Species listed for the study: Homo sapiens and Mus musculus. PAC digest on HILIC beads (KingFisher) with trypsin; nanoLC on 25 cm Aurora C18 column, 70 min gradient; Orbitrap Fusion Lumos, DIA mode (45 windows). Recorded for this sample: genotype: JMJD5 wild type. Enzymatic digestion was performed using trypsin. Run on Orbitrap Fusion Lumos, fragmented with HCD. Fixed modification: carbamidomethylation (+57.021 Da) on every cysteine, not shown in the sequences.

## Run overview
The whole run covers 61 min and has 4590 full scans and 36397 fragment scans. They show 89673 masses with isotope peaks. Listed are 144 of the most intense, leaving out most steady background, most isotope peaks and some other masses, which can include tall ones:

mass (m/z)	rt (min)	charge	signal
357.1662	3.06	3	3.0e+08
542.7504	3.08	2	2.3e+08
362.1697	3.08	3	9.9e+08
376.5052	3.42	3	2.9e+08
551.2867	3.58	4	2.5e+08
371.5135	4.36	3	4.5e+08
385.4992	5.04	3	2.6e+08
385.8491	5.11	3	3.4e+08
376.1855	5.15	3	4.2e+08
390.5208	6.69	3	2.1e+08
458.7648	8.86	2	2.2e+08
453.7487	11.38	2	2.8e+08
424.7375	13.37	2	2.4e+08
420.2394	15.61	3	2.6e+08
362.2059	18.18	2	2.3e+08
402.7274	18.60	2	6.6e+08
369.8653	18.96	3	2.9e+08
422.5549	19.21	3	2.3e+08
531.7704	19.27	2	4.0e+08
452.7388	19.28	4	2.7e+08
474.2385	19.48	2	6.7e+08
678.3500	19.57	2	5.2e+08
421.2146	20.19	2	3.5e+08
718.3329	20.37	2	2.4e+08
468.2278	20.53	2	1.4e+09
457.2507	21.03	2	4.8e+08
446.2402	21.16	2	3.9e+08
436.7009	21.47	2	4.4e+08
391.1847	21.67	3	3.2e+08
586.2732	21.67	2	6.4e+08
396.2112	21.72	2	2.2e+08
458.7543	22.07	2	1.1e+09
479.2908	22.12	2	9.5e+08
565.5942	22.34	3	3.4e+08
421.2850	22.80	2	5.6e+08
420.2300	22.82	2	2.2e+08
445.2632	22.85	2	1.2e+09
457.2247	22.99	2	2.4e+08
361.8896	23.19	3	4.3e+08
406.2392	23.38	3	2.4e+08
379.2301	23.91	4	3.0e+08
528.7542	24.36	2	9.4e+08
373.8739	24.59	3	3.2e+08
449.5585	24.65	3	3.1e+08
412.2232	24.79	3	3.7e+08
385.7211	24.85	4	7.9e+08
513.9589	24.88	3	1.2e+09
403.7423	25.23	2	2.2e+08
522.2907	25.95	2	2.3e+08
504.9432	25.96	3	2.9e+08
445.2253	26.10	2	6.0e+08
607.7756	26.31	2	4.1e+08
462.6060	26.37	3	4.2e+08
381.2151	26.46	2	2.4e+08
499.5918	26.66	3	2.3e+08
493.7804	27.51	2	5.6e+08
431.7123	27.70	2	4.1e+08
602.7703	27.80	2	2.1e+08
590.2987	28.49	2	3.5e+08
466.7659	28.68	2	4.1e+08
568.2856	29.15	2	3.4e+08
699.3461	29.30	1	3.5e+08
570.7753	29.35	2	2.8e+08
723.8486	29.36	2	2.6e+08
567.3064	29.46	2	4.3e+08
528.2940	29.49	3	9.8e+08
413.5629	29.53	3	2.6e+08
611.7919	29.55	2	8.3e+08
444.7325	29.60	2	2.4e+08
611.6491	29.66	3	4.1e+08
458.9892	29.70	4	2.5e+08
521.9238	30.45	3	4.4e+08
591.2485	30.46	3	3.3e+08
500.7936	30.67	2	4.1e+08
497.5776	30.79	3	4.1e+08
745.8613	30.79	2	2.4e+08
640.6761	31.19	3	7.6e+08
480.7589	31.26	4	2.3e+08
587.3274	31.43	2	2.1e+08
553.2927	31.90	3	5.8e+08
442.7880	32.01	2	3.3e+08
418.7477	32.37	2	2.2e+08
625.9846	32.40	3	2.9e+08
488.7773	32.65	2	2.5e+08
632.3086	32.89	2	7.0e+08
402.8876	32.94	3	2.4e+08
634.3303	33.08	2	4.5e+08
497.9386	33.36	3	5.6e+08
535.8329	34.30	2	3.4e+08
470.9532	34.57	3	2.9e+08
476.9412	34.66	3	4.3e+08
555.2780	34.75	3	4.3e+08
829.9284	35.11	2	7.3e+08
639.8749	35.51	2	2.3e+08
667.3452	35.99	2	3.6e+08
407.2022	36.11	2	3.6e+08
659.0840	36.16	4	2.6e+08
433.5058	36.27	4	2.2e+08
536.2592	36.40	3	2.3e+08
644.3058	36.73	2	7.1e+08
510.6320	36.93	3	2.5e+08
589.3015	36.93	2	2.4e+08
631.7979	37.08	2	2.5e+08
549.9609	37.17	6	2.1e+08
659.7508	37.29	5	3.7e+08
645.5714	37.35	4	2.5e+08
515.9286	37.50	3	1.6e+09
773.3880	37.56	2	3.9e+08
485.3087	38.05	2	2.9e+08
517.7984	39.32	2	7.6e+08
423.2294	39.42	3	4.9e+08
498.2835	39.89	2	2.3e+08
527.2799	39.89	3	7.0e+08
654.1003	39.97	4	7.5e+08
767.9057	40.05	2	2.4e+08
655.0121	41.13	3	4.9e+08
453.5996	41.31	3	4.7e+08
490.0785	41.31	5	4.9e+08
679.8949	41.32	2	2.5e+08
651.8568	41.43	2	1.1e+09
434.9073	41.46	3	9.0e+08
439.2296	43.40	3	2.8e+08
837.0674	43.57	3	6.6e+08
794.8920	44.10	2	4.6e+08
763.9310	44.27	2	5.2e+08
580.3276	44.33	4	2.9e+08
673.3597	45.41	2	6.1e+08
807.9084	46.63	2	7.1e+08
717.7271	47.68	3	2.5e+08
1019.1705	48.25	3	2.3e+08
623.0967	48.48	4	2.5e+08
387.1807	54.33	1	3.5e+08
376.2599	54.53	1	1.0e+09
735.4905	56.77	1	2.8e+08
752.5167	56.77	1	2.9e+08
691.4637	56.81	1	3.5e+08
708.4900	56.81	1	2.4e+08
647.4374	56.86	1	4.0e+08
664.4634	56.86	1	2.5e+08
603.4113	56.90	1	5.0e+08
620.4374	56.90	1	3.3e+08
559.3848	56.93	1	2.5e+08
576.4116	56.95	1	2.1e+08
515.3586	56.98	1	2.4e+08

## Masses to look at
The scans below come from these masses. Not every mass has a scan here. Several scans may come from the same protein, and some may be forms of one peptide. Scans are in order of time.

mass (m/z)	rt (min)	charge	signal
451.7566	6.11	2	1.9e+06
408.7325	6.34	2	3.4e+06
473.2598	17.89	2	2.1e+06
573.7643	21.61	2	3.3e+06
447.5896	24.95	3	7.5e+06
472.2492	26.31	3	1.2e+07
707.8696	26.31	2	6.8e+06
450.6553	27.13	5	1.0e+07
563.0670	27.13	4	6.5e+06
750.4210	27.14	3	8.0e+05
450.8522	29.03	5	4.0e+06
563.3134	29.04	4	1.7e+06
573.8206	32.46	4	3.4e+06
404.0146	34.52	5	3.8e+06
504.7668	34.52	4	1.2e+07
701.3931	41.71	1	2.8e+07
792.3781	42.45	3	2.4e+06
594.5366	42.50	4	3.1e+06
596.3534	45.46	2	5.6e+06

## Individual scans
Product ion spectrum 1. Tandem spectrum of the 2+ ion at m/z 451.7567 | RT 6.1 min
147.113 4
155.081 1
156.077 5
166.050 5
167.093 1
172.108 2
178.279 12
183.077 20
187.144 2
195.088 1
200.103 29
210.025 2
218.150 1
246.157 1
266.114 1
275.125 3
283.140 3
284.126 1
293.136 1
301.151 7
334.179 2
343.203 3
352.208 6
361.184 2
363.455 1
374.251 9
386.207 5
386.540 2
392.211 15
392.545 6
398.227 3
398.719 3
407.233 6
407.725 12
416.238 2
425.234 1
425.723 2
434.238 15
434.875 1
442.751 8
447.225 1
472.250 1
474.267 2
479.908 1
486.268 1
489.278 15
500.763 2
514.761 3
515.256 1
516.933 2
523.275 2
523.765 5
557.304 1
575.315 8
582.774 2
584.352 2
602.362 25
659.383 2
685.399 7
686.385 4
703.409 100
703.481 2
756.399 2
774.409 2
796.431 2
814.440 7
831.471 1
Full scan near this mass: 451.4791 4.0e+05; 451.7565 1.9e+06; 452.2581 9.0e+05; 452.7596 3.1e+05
Call: AQTIDRAK [0.99]
From: THO complex subunit 2 (THOC2, Q8NI27)
Interpreted peaks: 703.409 is y_6 | 200.103 is b_2 | 602.362 is y_5 | 183.077 is b_2-NH3 | 489.278 is y_4 | 407.725 is y_7-NH3(2+) | 374.251 is y_3 | 442.751 is prec-H2O(2+) | 301.151 is b_3 | 814.440 is y_7-NH3 | 685.399 is y_6-H2O | 407.233 is y_7-H2O(2+) | 352.208 is y_6(2+) | 147.113 is y_1 | 686.385 is y_6-NH3 | 283.140 is b_3-H2O | 343.203 is y_6-H2O(2+) | 756.399 is b_7 | 584.352 is y_5-H2O | 416.238 is y_7(2+) | 172.108 is a_2 | 334.179 is b_6-H2O(2+) | 486.268 is internal TIDR | 472.250 is y_4-NH3 | 831.471 is y_7 | 284.126 is b_3-NH3 | 218.150 is y_2

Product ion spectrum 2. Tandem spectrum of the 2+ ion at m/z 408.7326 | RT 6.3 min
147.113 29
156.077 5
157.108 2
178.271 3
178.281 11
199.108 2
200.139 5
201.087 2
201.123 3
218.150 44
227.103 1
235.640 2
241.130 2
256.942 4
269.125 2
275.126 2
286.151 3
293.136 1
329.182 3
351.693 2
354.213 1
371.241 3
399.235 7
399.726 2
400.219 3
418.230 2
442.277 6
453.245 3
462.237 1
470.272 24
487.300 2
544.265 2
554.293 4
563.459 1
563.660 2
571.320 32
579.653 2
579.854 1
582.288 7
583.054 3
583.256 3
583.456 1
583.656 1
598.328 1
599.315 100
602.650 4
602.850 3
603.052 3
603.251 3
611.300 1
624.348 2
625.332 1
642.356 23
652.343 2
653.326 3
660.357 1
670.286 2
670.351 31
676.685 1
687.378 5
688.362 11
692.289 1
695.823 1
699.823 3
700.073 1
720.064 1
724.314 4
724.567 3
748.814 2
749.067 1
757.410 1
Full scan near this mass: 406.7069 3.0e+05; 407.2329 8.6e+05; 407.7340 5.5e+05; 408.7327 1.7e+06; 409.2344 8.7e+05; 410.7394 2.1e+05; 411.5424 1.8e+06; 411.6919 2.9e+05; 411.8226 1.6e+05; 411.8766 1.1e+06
Call: REIAEAK [0.99]
From: THO complex subunit 2 (THOC2, Q8NI27)
Interpreted peaks: 599.315 is b_5 | 218.150 is y_2 | 571.320 is a_5 | 670.351 is b_6 | 147.113 is y_1 | 470.272 is b_4 | 642.356 is a_6 | 399.235 is b_3 | 582.288 is b_5-NH3 | 442.277 is a_4 | 200.139 is y_2-H2O | 286.151 is b_2 | 329.182 is y_3-H2O | 653.326 is b_6-NH3 | 371.241 is a_3 | 201.123 is y_2-NH3 | 400.219 is prec-NH3(2+) | 453.245 is b_4-NH3 | 399.726 is prec-H2O(2+) | 652.343 is b_6-H2O | 269.125 is b_2-NH3 | 418.230 is y_4 | 235.640 is b_4(2+) | 201.087 is internal AE | 660.357 is y_6

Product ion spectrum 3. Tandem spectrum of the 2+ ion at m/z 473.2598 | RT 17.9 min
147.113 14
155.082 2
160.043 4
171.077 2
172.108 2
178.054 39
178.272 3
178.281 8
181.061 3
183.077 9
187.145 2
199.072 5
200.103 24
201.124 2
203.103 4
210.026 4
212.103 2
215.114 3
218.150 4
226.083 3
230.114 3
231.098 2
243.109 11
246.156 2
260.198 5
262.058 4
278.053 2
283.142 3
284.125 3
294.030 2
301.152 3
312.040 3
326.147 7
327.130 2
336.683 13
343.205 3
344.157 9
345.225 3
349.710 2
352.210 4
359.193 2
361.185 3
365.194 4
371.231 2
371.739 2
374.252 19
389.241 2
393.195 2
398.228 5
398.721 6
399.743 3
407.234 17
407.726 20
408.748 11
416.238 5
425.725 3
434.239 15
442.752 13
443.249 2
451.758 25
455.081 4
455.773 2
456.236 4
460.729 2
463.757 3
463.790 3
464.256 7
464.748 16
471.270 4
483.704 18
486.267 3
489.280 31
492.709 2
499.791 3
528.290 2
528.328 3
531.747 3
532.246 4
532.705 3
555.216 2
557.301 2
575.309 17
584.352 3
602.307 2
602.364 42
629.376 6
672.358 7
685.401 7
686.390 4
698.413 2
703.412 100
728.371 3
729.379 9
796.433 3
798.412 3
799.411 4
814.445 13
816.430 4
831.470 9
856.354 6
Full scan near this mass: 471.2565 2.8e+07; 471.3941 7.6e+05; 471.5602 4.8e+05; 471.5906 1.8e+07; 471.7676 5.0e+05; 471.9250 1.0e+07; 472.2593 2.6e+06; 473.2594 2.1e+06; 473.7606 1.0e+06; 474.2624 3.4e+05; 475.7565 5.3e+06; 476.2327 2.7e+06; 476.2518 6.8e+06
Relative to scan 1, this peptide measures about 43.01 Da heavier. Shared peaks include scan 1's y_2, y_3, y_4, y_5, y_6, y_6(2+), y_7 and y_7(2+). Moved by the same mass: scan 1's b_2 to 243.109, b_3 to 344.157, b_7 to 799.411.
Call: [+43.0058]-AQTIDRAK [0.85]; alternatively another sequence or form [0.15]
From: THO complex subunit 2 (THOC2, Q8NI27)
Interpreted peaks: 703.412 is y_6 | 602.364 is y_5 | 489.280 is y_4 | 407.726 is y_7-NH3(2+) | 374.252 is y_3 | 407.234 is y_7-H2O(2+) | 464.748 is prec-NH3(2+) | 147.113 is y_1 | 814.445 is y_7-NH3 | 243.109 is b_2 | 344.157 is b_3 | 831.470 is y_7 | 685.401 is y_6-H2O | 326.147 is b_3-H2O | 464.256 is prec-H2O(2+) | 416.238 is y_7(2+) | 352.210 is y_6(2+) | 799.411 is b_7 | 471.270 is y_4-H2O | 218.150 is y_2 | 686.390 is y_6-NH3 | 584.352 is y_5-H2O | 215.114 is a_2 | 486.267 is internal TIDR | 343.205 is y_6-H2O(2+) | 226.083 is b_2-NH3 | 728.371 is b_6 | 230.114 is internal QT | 212.103 is internal QT-H2O | 201.124 is y_2-NH3 | 327.130 is b_3-NH3

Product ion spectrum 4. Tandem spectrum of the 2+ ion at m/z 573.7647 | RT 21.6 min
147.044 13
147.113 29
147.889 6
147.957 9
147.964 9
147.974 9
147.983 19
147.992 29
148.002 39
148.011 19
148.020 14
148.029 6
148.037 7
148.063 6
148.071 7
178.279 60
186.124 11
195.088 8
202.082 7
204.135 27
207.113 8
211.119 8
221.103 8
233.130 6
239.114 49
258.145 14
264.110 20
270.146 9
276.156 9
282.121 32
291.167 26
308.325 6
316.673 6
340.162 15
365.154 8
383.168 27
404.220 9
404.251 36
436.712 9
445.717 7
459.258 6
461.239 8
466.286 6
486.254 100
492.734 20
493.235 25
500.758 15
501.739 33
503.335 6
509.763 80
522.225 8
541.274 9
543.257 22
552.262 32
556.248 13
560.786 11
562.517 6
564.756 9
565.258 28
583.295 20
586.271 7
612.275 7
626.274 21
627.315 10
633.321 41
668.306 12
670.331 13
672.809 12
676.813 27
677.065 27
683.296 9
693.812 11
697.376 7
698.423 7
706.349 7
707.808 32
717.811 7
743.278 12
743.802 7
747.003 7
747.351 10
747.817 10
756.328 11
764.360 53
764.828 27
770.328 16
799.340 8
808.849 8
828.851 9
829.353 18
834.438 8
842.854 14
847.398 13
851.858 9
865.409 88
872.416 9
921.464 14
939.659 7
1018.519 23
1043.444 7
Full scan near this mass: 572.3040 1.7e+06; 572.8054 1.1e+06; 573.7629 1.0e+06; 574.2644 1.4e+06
Call: [+43.0058]-THTMGGDLSGK [0.90]
From: Kinesin-like protein KIF2C (KIF2C, Q99661)
Interpreted peaks: 865.409 is y_9 | 764.360 is y_8 | 633.321 is y_7 | 404.251 is y_4 | 501.739 is y_10(2+) | 282.121 is b_2 | 147.113 is y_1 | 204.135 is y_2 | 383.168 is b_3 | 291.167 is y_3 | 493.235 is y_10-H2O(2+) iso1 | 492.734 is y_10-H2O(2+) | 264.110 is b_2-H2O | 258.145 is internal LSG | 847.398 is y_9-H2O | 743.278 is b_7 | 186.124 is y_2-H2O | 564.756 is prec-H2O(2+) | 365.154 is b_3-H2O

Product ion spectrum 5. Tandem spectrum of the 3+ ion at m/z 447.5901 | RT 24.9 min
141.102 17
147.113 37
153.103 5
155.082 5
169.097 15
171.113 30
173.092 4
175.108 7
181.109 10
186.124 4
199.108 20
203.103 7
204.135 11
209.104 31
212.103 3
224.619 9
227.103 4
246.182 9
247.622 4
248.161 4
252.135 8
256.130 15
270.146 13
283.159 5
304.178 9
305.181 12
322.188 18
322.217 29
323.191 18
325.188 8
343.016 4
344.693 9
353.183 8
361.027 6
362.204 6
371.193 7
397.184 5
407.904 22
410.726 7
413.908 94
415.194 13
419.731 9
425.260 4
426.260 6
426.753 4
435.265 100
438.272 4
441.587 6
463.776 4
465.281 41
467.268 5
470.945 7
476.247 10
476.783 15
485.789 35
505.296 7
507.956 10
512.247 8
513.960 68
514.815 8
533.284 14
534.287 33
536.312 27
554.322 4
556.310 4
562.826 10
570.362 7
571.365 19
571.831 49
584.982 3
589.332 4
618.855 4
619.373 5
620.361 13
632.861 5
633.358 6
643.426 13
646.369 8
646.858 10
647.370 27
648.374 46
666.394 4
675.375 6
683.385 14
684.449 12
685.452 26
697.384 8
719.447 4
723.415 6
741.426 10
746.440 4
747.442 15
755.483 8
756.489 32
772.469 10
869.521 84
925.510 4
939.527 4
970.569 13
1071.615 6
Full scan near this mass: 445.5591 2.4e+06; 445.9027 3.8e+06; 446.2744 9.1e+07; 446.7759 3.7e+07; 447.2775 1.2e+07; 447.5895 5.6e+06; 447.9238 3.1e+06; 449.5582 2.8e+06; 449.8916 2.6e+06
Call: TPATTPEARVLGK [0.99]
From: THO complex subunit 2 (THOC2, Q8NI27)
Interpreted peaks: 435.265 is y_8(2+) | 413.908 is y_12(3+) | 869.521 is y_8 | 571.831 is y_11(2+) | 147.113 is y_1 | 485.789 is y_9(2+) | 171.113 is a_2 | 322.217 is y_6(2+) | 536.312 is y_10(2+) | 199.108 is b_2 | 476.783 is y_9-H2O(2+) | 270.146 is b_3 | 620.361 is y_12(2+) | 643.426 is y_6 | 970.569 is y_9 | 204.135 is y_2 | 772.469 is y_7 | 562.826 is y_11-H2O(2+) | 353.183 is b_4-H2O | 252.135 is b_3-H2O | 371.193 is b_4 | 441.587 is prec-H2O(3+) | 426.260 is y_8-H2O(2+) | 1071.615 is y_10 | 666.394 is internal PEARVL | 186.124 is y_2-H2O | 426.753 is y_8-NH3(2+)
Probable second peptide in the scan: HAIPNLVK (2+), giving 209.104 is b_2 | 246.182 is y_2 | 322.188 is b_3 | 533.284 is b_5 | 570.362 is y_5 | 646.369 is b_6

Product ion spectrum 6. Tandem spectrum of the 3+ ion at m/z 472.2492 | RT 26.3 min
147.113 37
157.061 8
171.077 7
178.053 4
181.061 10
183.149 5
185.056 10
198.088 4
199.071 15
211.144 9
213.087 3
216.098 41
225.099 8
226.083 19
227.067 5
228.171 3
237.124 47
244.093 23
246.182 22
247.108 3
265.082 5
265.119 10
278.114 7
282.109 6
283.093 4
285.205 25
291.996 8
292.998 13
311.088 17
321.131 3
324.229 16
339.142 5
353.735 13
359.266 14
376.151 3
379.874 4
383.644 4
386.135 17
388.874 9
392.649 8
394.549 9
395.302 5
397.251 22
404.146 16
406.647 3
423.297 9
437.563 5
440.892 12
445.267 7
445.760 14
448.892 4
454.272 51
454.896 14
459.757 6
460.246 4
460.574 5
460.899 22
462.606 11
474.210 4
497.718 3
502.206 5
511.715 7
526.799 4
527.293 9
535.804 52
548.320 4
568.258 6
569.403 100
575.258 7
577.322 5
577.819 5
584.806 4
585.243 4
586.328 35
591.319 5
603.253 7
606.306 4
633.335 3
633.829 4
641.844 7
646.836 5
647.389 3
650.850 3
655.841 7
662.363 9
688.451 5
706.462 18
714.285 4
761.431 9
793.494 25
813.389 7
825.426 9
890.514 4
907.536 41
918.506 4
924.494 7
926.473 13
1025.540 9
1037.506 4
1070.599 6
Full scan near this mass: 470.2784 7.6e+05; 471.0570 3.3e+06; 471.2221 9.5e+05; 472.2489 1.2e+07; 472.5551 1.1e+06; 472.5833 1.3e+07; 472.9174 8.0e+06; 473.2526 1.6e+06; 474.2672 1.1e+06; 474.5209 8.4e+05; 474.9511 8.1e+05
Call: NETYNSHPLLVK [0.99]
From: THO complex subunit 2 (THOC2, Q8NI27)
Interpreted peaks: 569.403 is y_5 | 535.804 is y_9(2+) | 454.272 is y_8(2+) | 237.124 is internal TY-CO | 907.536 is y_8 | 216.098 is a_2 | 147.113 is y_1 | 586.328 is y_10(2+) | 285.205 is y_5(2+) | 793.494 is y_7 | 244.093 is b_2 | 397.251 is y_7(2+) | 246.182 is y_2 | 226.083 is b_2-H2O | 706.462 is y_6 | 324.229 is internal PLL | 445.760 is y_8-NH3(2+) | 359.266 is y_3 | 353.735 is y_6(2+) | 265.119 is internal TY | 423.297 is internal PLLV | 527.293 is y_9-NH3(2+) | 211.144 is internal PL | 225.099 is internal SH | 278.114 is internal YN | 445.267 is y_8-H2O(2+) | 641.844 is y_11-H2O(2+) | 1070.599 is y_9 | 339.142 is internal NSH | 227.067 is b_2-NH3 | 502.206 is internal YNSH | 183.149 is internal PL-CO | 577.819 is y_10-NH3(2+) | 577.322 is y_10-H2O(2+) | 526.799 is y_9-H2O(2+) | 890.514 is y_8-NH3 | 247.108 is internal TY-H2O | 321.131 is internal NSH-H2O | 228.171 is y_2-H2O | 650.850 is y_11(2+)

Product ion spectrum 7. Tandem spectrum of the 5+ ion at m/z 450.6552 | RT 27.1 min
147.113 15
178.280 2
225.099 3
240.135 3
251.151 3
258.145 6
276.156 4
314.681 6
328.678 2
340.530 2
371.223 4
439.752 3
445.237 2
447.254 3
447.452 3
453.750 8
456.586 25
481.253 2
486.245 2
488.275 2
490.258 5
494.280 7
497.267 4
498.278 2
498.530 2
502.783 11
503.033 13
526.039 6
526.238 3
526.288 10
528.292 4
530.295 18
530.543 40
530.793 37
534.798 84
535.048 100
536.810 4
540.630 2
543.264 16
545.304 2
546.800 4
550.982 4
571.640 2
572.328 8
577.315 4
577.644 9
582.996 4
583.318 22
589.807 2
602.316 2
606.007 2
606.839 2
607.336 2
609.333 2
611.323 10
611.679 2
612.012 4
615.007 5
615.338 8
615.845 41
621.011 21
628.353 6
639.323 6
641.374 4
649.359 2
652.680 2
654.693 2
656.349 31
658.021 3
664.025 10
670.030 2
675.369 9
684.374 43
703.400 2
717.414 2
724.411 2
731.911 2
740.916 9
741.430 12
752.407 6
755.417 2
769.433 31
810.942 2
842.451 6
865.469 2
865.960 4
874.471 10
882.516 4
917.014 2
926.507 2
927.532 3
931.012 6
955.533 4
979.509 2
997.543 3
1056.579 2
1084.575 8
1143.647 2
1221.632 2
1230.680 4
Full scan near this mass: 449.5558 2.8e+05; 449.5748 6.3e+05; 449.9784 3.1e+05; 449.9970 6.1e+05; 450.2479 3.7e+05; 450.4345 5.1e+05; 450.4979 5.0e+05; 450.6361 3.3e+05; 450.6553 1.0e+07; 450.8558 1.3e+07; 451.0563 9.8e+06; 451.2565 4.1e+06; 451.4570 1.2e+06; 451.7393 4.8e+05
Call: IQRSNGLIHSANVRTVNLEK [0.99]
From: Kinesin-like protein KIF2C (KIF2C, Q99661)
Interpreted peaks: 684.374 is y_12(2+) | 615.845 is y_11(2+) | 769.433 is b_7 | 656.349 is b_6 | 456.586 is y_12(3+) | 621.011 is b_17(3+) | 147.113 is y_1 | 874.471 is y_16-NH3(2+) | 675.369 is y_12-H2O(2+) | 740.916 is y_13(2+) | 572.328 is y_10(2+) | 494.280 is y_13(3+) | 258.145 is y_2-H2O | 639.323 is b_6-NH3 | 628.353 is a_6 | 752.407 is b_7-NH3 | 931.012 is b_17(2+) | 276.156 is y_2 | 536.810 is y_9(2+) | 582.996 is b_16(3+) | 882.516 is b_8 | 1230.680 is y_11 | 550.982 is y_15(3+) | 528.292 is y_9-NH3(2+) | 447.254 is prec-NH3(5+) | 447.452 is prec-NH3(5+) iso1 | 607.336 is y_11-NH3(2+) | 328.678 is b_6(2+) | 606.839 is y_11-H2O(2+) | 1143.647 is y_10 | 486.245 is internal QRSN | 926.507 is y_17(2+) | 340.530 is b_9(3+) | 703.400 is y_6 | 731.911 is y_13-H2O(2+)

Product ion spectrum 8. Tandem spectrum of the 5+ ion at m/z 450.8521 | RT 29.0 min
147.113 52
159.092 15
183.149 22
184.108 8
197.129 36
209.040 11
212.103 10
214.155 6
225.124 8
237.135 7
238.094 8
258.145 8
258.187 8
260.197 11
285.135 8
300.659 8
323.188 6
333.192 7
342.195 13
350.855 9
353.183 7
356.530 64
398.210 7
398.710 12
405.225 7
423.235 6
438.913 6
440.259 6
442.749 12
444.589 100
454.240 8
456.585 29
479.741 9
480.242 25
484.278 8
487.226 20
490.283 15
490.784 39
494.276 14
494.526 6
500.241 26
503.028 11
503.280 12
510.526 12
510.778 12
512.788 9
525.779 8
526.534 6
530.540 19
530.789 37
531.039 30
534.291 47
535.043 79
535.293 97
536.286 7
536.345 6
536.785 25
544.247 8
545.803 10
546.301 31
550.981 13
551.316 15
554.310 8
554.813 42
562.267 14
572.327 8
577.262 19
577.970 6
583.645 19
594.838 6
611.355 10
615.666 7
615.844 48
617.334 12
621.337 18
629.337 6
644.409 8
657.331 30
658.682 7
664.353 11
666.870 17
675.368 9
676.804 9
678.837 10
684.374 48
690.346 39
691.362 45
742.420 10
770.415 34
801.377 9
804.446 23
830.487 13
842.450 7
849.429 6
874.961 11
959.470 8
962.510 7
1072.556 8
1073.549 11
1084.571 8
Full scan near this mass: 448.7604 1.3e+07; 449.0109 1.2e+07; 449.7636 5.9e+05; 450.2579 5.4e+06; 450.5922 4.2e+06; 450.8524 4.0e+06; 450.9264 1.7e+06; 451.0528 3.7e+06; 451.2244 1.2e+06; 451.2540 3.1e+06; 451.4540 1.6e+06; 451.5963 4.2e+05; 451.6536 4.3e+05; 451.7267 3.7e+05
Compared with scan 7, the neutral mass is about 0.98 Da heavier. Recurring here: that scan's y_1, y_10(2+), y_11(2+), y_12(2+), y_12(3+), y_13(3+) and y_15(3+). Shifted by that mass, divided by the ion's charge: that scan's b_6 to 657.331, b_7 to 770.415, b_17(3+) to 621.337.
Call: IQRSN[+0.9840]GLIHSANVRTVNLEK [0.85]; alternatively another sequence or form [0.15]
From: Kinesin-like protein KIF2C (KIF2C, Q99661)
Interpreted peaks: 147.113 is y_1 | 684.374 is y_12(2+) | 615.844 is y_11(2+) | 770.415 is b_7 | 657.331 is b_6 | 456.585 is y_12(3+) | 487.226 is internal QRSN[+0.9840] | 621.337 is b_17(3+) | 551.316 is y_15(3+) iso1 | 494.276 is y_13(3+) | 550.981 is y_15(3+) | 510.778 is b_9(2+) | 503.280 is y_4 | 874.961 is y_16-NH3(2+) | 742.420 is a_7 | 675.368 is y_12-H2O(2+) | 300.659 is b_5(2+) | 225.124 is b_2-NH3 | 572.327 is y_10(2+) | 258.145 is y_2-H2O | 214.155 is a_2 | 629.337 is a_6

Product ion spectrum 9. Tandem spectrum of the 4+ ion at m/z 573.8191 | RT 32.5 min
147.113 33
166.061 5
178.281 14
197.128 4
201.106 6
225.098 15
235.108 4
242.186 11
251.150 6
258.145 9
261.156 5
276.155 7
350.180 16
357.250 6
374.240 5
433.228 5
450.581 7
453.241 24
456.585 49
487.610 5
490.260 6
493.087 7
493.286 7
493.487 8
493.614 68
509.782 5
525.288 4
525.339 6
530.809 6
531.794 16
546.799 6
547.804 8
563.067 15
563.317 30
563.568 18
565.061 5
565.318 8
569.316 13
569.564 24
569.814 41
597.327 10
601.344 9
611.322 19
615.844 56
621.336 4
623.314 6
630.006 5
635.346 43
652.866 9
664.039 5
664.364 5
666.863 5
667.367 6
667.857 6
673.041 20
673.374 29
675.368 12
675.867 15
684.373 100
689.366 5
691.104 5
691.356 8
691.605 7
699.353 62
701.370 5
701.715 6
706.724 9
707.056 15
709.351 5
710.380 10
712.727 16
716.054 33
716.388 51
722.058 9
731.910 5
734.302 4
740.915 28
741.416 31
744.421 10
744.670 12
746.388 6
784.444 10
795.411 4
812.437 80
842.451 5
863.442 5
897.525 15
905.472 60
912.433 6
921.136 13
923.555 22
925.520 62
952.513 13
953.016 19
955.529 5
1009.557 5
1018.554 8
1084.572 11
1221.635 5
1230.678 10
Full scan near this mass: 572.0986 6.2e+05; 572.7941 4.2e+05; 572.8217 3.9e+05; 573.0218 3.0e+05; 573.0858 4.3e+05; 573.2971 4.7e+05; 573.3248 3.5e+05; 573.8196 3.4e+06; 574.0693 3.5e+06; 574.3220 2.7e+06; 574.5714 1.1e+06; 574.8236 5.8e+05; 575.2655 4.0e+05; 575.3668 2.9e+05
Compared with scan 7, this peptide measures about 43.01 Da heavier. Shared peaks include scan 7's y_1, y_2, y_11, y_11(2+), y_12(2+), y_12(3+) and y_13(2+). Shifted by that mass, divided by the ion's charge: that scan's b_6 to 699.353, b_6(2+) to 350.180, b_7 to 812.437, b_8 to 925.520, b_16(3+) to 597.327.
Call: [+43.0058]-IQRSNGLIHSANVRTVNLEK [0.55]; alternatively another sequence or form [0.45]
From: Kinesin-like protein KIF2C (KIF2C, Q99661), if the peptide is right
Interpreted peaks: 684.373 is y_12(2+) | 812.437 is b_7 | 925.520 is b_8 | 699.353 is b_6 | 615.844 is y_11(2+) | 716.388 is b_19(3+) iso1 | 456.585 is y_12(3+) | 635.346 is b_17(3+) | 569.814 is prec-NH3(4+) iso1 | 716.054 is b_19(3+) | 147.113 is y_1 | 741.416 is y_13(2+) iso1 | 563.317 is y_10-H2O(2+) | 673.374 is b_18(3+) iso1 | 740.915 is y_13(2+) | 569.564 is prec-NH3(4+) | 673.041 is b_18(3+) | 953.016 is b_17(2+) iso1 | 531.794 is b_9(2+) | 350.180 is b_6(2+) | 712.727 is y_19(3+) | 897.525 is a_8 | 225.098 is internal HS | 675.867 is y_12-NH3(2+) | 952.513 is b_17(2+) | 569.316 is prec-H2O(4+) | 675.368 is y_12-H2O(2+) | 1230.678 is y_11 | 784.444 is a_7 | 597.327 is b_16(3+) | 258.145 is y_2-H2O | 276.155 is y_2 | 251.150 is internal IH | 731.910 is y_13-H2O(2+) | 795.411 is b_7-NH3

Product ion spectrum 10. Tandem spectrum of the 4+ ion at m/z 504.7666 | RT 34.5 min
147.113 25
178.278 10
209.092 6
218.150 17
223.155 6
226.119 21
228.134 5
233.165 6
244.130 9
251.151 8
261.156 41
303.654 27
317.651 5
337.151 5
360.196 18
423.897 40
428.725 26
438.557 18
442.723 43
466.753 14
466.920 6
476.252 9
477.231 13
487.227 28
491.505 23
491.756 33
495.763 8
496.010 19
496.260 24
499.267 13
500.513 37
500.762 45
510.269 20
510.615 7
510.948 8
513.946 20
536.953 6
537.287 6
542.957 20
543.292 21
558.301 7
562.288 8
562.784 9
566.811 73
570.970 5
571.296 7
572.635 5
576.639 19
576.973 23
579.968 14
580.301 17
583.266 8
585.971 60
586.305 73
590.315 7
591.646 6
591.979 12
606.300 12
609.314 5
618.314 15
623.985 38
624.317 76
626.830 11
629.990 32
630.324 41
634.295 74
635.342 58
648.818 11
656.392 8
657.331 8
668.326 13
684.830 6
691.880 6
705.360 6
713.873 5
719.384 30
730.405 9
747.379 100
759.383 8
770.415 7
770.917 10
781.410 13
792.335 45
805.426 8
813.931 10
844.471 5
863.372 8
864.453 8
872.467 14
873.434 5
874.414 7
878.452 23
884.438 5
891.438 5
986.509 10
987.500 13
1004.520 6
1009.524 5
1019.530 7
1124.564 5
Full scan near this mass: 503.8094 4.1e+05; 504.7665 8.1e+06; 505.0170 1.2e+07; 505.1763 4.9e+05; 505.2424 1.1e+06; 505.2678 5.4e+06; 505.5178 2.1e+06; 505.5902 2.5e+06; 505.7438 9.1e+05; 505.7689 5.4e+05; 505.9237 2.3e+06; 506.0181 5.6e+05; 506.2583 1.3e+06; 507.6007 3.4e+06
Call: SGRGEFLHLCRILSENK [0.99]
From: THO complex subunit 2 (THOC2, Q8NI27)
Interpreted peaks: 747.379 is b_7 | 624.317 is b_16(3+) iso1 | 634.295 is b_6 | 586.305 is b_15(3+) iso1 | 566.811 is y_9(2+) | 585.971 is b_15(3+) | 635.342 is y_10(2+) | 500.762 is prec-NH3(4+) iso1 | 442.723 is b_8(2+) | 261.156 is y_2 | 423.897 is y_10(3+) | 623.985 is b_16(3+) | 500.513 is prec-NH3(4+) | 719.384 is a_7 | 487.227 is b_5 | 147.113 is y_1 | 878.452 is b_15(2+) | 543.292 is b_14(3+) iso1 | 510.269 is y_8(2+) | 513.946 is b_13(3+) | 542.957 is b_14(3+) | 438.557 is b_11(3+) | 477.231 is y_4 | 499.267 is b_9(2+) | 606.300 is a_6 | 648.818 is b_11-NH3(2+) | 626.830 is y_10-NH3(2+) | 770.917 is b_13(2+) iso1 | 813.931 is b_14(2+) | 476.252 is b_12(3+) | 244.130 is y_2-NH3 | 251.151 is internal LH | 657.331 is b_11(2+) | 510.948 is y_12(3+) iso1 | 770.415 is b_13(2+) | 1019.530 is y_8 | 590.315 is y_5 | 510.615 is y_12(3+) | 558.301 is y_9-NH3(2+) | 223.155 is internal LH-CO | 691.880 is y_11(2+) | 705.360 is b_12-NH3(2+) | 713.873 is b_12(2+) | 884.438 is b_8 | 317.651 is b_6(2+) | 572.635 is y_14(3+)

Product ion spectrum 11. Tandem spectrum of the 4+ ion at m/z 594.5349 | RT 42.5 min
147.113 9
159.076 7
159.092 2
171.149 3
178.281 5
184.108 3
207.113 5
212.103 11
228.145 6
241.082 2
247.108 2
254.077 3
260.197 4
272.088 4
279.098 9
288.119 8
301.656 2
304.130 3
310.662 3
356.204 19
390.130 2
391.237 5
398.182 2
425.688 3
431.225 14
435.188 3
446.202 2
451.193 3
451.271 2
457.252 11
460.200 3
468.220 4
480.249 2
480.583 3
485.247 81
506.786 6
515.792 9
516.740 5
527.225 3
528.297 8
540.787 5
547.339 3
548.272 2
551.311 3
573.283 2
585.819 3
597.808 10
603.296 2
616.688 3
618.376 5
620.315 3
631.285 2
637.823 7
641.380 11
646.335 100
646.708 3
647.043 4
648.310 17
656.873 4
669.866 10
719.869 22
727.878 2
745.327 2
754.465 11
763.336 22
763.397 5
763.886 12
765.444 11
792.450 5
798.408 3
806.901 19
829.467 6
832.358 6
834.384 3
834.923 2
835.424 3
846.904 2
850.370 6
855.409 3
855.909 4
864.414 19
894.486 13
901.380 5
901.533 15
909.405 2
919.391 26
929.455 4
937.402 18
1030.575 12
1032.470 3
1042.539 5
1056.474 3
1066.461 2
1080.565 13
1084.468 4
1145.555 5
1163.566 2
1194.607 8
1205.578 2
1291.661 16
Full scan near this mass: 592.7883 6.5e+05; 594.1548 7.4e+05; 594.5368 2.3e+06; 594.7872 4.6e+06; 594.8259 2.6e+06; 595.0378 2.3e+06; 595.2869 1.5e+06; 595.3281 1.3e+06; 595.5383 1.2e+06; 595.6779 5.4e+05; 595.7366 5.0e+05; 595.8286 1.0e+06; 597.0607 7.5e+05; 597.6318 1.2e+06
Call: RAQEYDSSFPNWEFARMIK [0.99]
From: Kinesin-like protein KIF2C (KIF2C, Q99661)
Interpreted peaks: 646.335 is y_10(2+) | 485.247 is b_4 | 919.391 is b_8-H2O | 763.336 is b_6 | 719.869 is y_11(2+) | 864.414 is y_14(2+) | 806.901 is y_13(2+) | 356.204 is b_3 | 937.402 is b_8 | 648.310 is b_5 | 1291.661 is y_10 | 431.225 is y_10(3+) | 1080.565 is y_8 | 894.486 is y_7 | 212.103 is internal PN | 765.444 is y_6 | 457.252 is a_4 | 597.808 is y_9(2+) | 147.113 is y_1 | 279.098 is internal YD | 1194.607 is y_9 | 637.823 is y_10-NH3(2+) | 832.358 is b_7-H2O | 228.145 is b_2 | 850.370 is b_7 | 618.376 is y_5 | 391.237 is y_3 | 540.787 is y_8(2+) | 468.220 is b_4-NH3 | 855.909 is y_14-NH3(2+) | 260.197 is y_2 | 1084.468 is b_9 | 620.315 is a_5 | 460.200 is b_8-H2O(2+) | 527.225 is internal PNWE | 184.108 is internal PN-CO | 547.339 is y_4 | 855.409 is y_14-H2O(2+) | 480.583 is y_11(3+) iso1 | 1056.474 is a_9 | 425.688 is b_7(2+) | 1066.461 is b_9-H2O | 398.182 is internal PNW | 446.202 is internal SFPN | 480.249 is y_11(3+) | 159.092 is immonium W | 909.405 is a_8 | 631.285 is b_5-NH3 | 745.327 is b_6-H2O

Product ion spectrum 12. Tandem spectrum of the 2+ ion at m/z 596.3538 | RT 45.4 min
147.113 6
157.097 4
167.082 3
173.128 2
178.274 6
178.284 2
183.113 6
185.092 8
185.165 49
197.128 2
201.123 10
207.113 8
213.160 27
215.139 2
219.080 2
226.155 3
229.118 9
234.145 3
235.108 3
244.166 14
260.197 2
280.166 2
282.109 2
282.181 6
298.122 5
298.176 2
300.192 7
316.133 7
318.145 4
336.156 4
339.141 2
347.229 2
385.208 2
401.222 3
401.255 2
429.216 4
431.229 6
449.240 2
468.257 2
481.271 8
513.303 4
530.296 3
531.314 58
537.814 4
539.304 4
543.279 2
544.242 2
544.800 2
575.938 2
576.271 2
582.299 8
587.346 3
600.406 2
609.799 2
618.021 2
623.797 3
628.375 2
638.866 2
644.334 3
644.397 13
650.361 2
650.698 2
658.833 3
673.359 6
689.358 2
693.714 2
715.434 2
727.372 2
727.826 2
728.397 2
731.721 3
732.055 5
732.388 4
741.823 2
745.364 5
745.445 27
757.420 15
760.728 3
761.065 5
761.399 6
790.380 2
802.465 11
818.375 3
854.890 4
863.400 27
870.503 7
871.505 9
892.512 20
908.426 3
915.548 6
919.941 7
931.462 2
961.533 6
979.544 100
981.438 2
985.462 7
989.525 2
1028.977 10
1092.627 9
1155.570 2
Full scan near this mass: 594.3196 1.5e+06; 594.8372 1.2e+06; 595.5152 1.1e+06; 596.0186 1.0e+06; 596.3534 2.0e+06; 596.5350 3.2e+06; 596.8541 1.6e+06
Call: VLSFTIPSLSK [0.99]
From: Hyccin (HYCC1, Q9BYI3) (or a close relative)
Interpreted peaks: 979.544 is y_9 | 531.314 is y_5 | 185.165 is a_2 | 213.160 is b_2 | 745.445 is y_7 | 892.512 is y_8 | 644.397 is y_6 | 201.123 is internal LS | 1092.627 is y_10 | 185.092 is internal PS | 207.113 is internal SF-CO | 481.271 is y_9-H2O(2+) | 300.192 is b_3 | 961.533 is y_9-H2O | 183.113 is internal LS-H2O | 147.113 is y_1 | 282.181 is b_3-H2O | 537.814 is y_10-H2O(2+) | 318.145 is internal SFT-H2O | 336.156 is internal SFT | 157.097 is internal PS-CO | 513.303 is y_5-H2O | 530.296 is b_5-H2O | 167.082 is internal PS-H2O | 587.346 is prec-H2O(2+) | 235.108 is internal SF | 234.145 is y_2 | 449.240 is internal LSFT | 298.176 is internal IPS | 385.208 is internal PSLS | 347.229 is y_3 | 197.128 is internal TI-H2O | 215.139 is internal TI | 173.128 is internal LS-CO | 280.166 is internal IPS-H2O

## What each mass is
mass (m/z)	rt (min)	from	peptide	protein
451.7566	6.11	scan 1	AQTIDRAK	THOC2
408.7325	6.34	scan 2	REIAEAK	THOC2
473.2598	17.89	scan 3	[+43.0058]-AQTIDRAK	THOC2
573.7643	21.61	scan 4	[+43.0058]-THTMGGDLSGK	KIF2C
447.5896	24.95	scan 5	TPATTPEARVLGK	THOC2
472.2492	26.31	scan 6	NETYNSHPLLVK	THOC2
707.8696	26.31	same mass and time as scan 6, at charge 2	NETYNSHPLLVK	THOC2
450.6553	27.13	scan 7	IQRSNGLIHSANVRTVNLEK	KIF2C
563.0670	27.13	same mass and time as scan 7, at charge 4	IQRSNGLIHSANVRTVNLEK	KIF2C
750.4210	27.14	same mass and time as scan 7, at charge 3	IQRSNGLIHSANVRTVNLEK	KIF2C
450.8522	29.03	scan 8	IQRSN[+0.9840]GLIHSANVRTVNLEK	KIF2C
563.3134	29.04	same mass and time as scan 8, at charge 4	IQRSN[+0.9840]GLIHSANVRTVNLEK	KIF2C
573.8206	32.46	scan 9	[+43.0058]-IQRSNGLIHSANVRTVNLEK (uncertain)	KIF2C, if the peptide is right
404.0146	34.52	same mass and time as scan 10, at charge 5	SGRGEFLHLCRILSENK	THOC2
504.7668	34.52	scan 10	SGRGEFLHLCRILSENK	THOC2
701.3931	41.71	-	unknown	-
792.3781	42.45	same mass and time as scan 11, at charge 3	RAQEYDSSFPNWEFARMIK	KIF2C
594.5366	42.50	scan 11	RAQEYDSSFPNWEFARMIK	KIF2C
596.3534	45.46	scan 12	VLSFTIPSLSK	HYCC1 (or a close relative)

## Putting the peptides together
- Scans 1, 2, 3, 5, 6 and 10: 5 peptides of THO complex subunit 2 (THOC2, Q8NI27). These scans cover residues 19-35, 301-307, 529-540, 543-550 and 1285-1297 of its 1593 residues.
- Scans 4, 7, 8 and 11: 3 peptides of Kinesin-like protein KIF2C (KIF2C, Q99661). These scans cover residues 19-38, 219-237 and 355-365 of its 725 residues. Scan 9 may belong here too.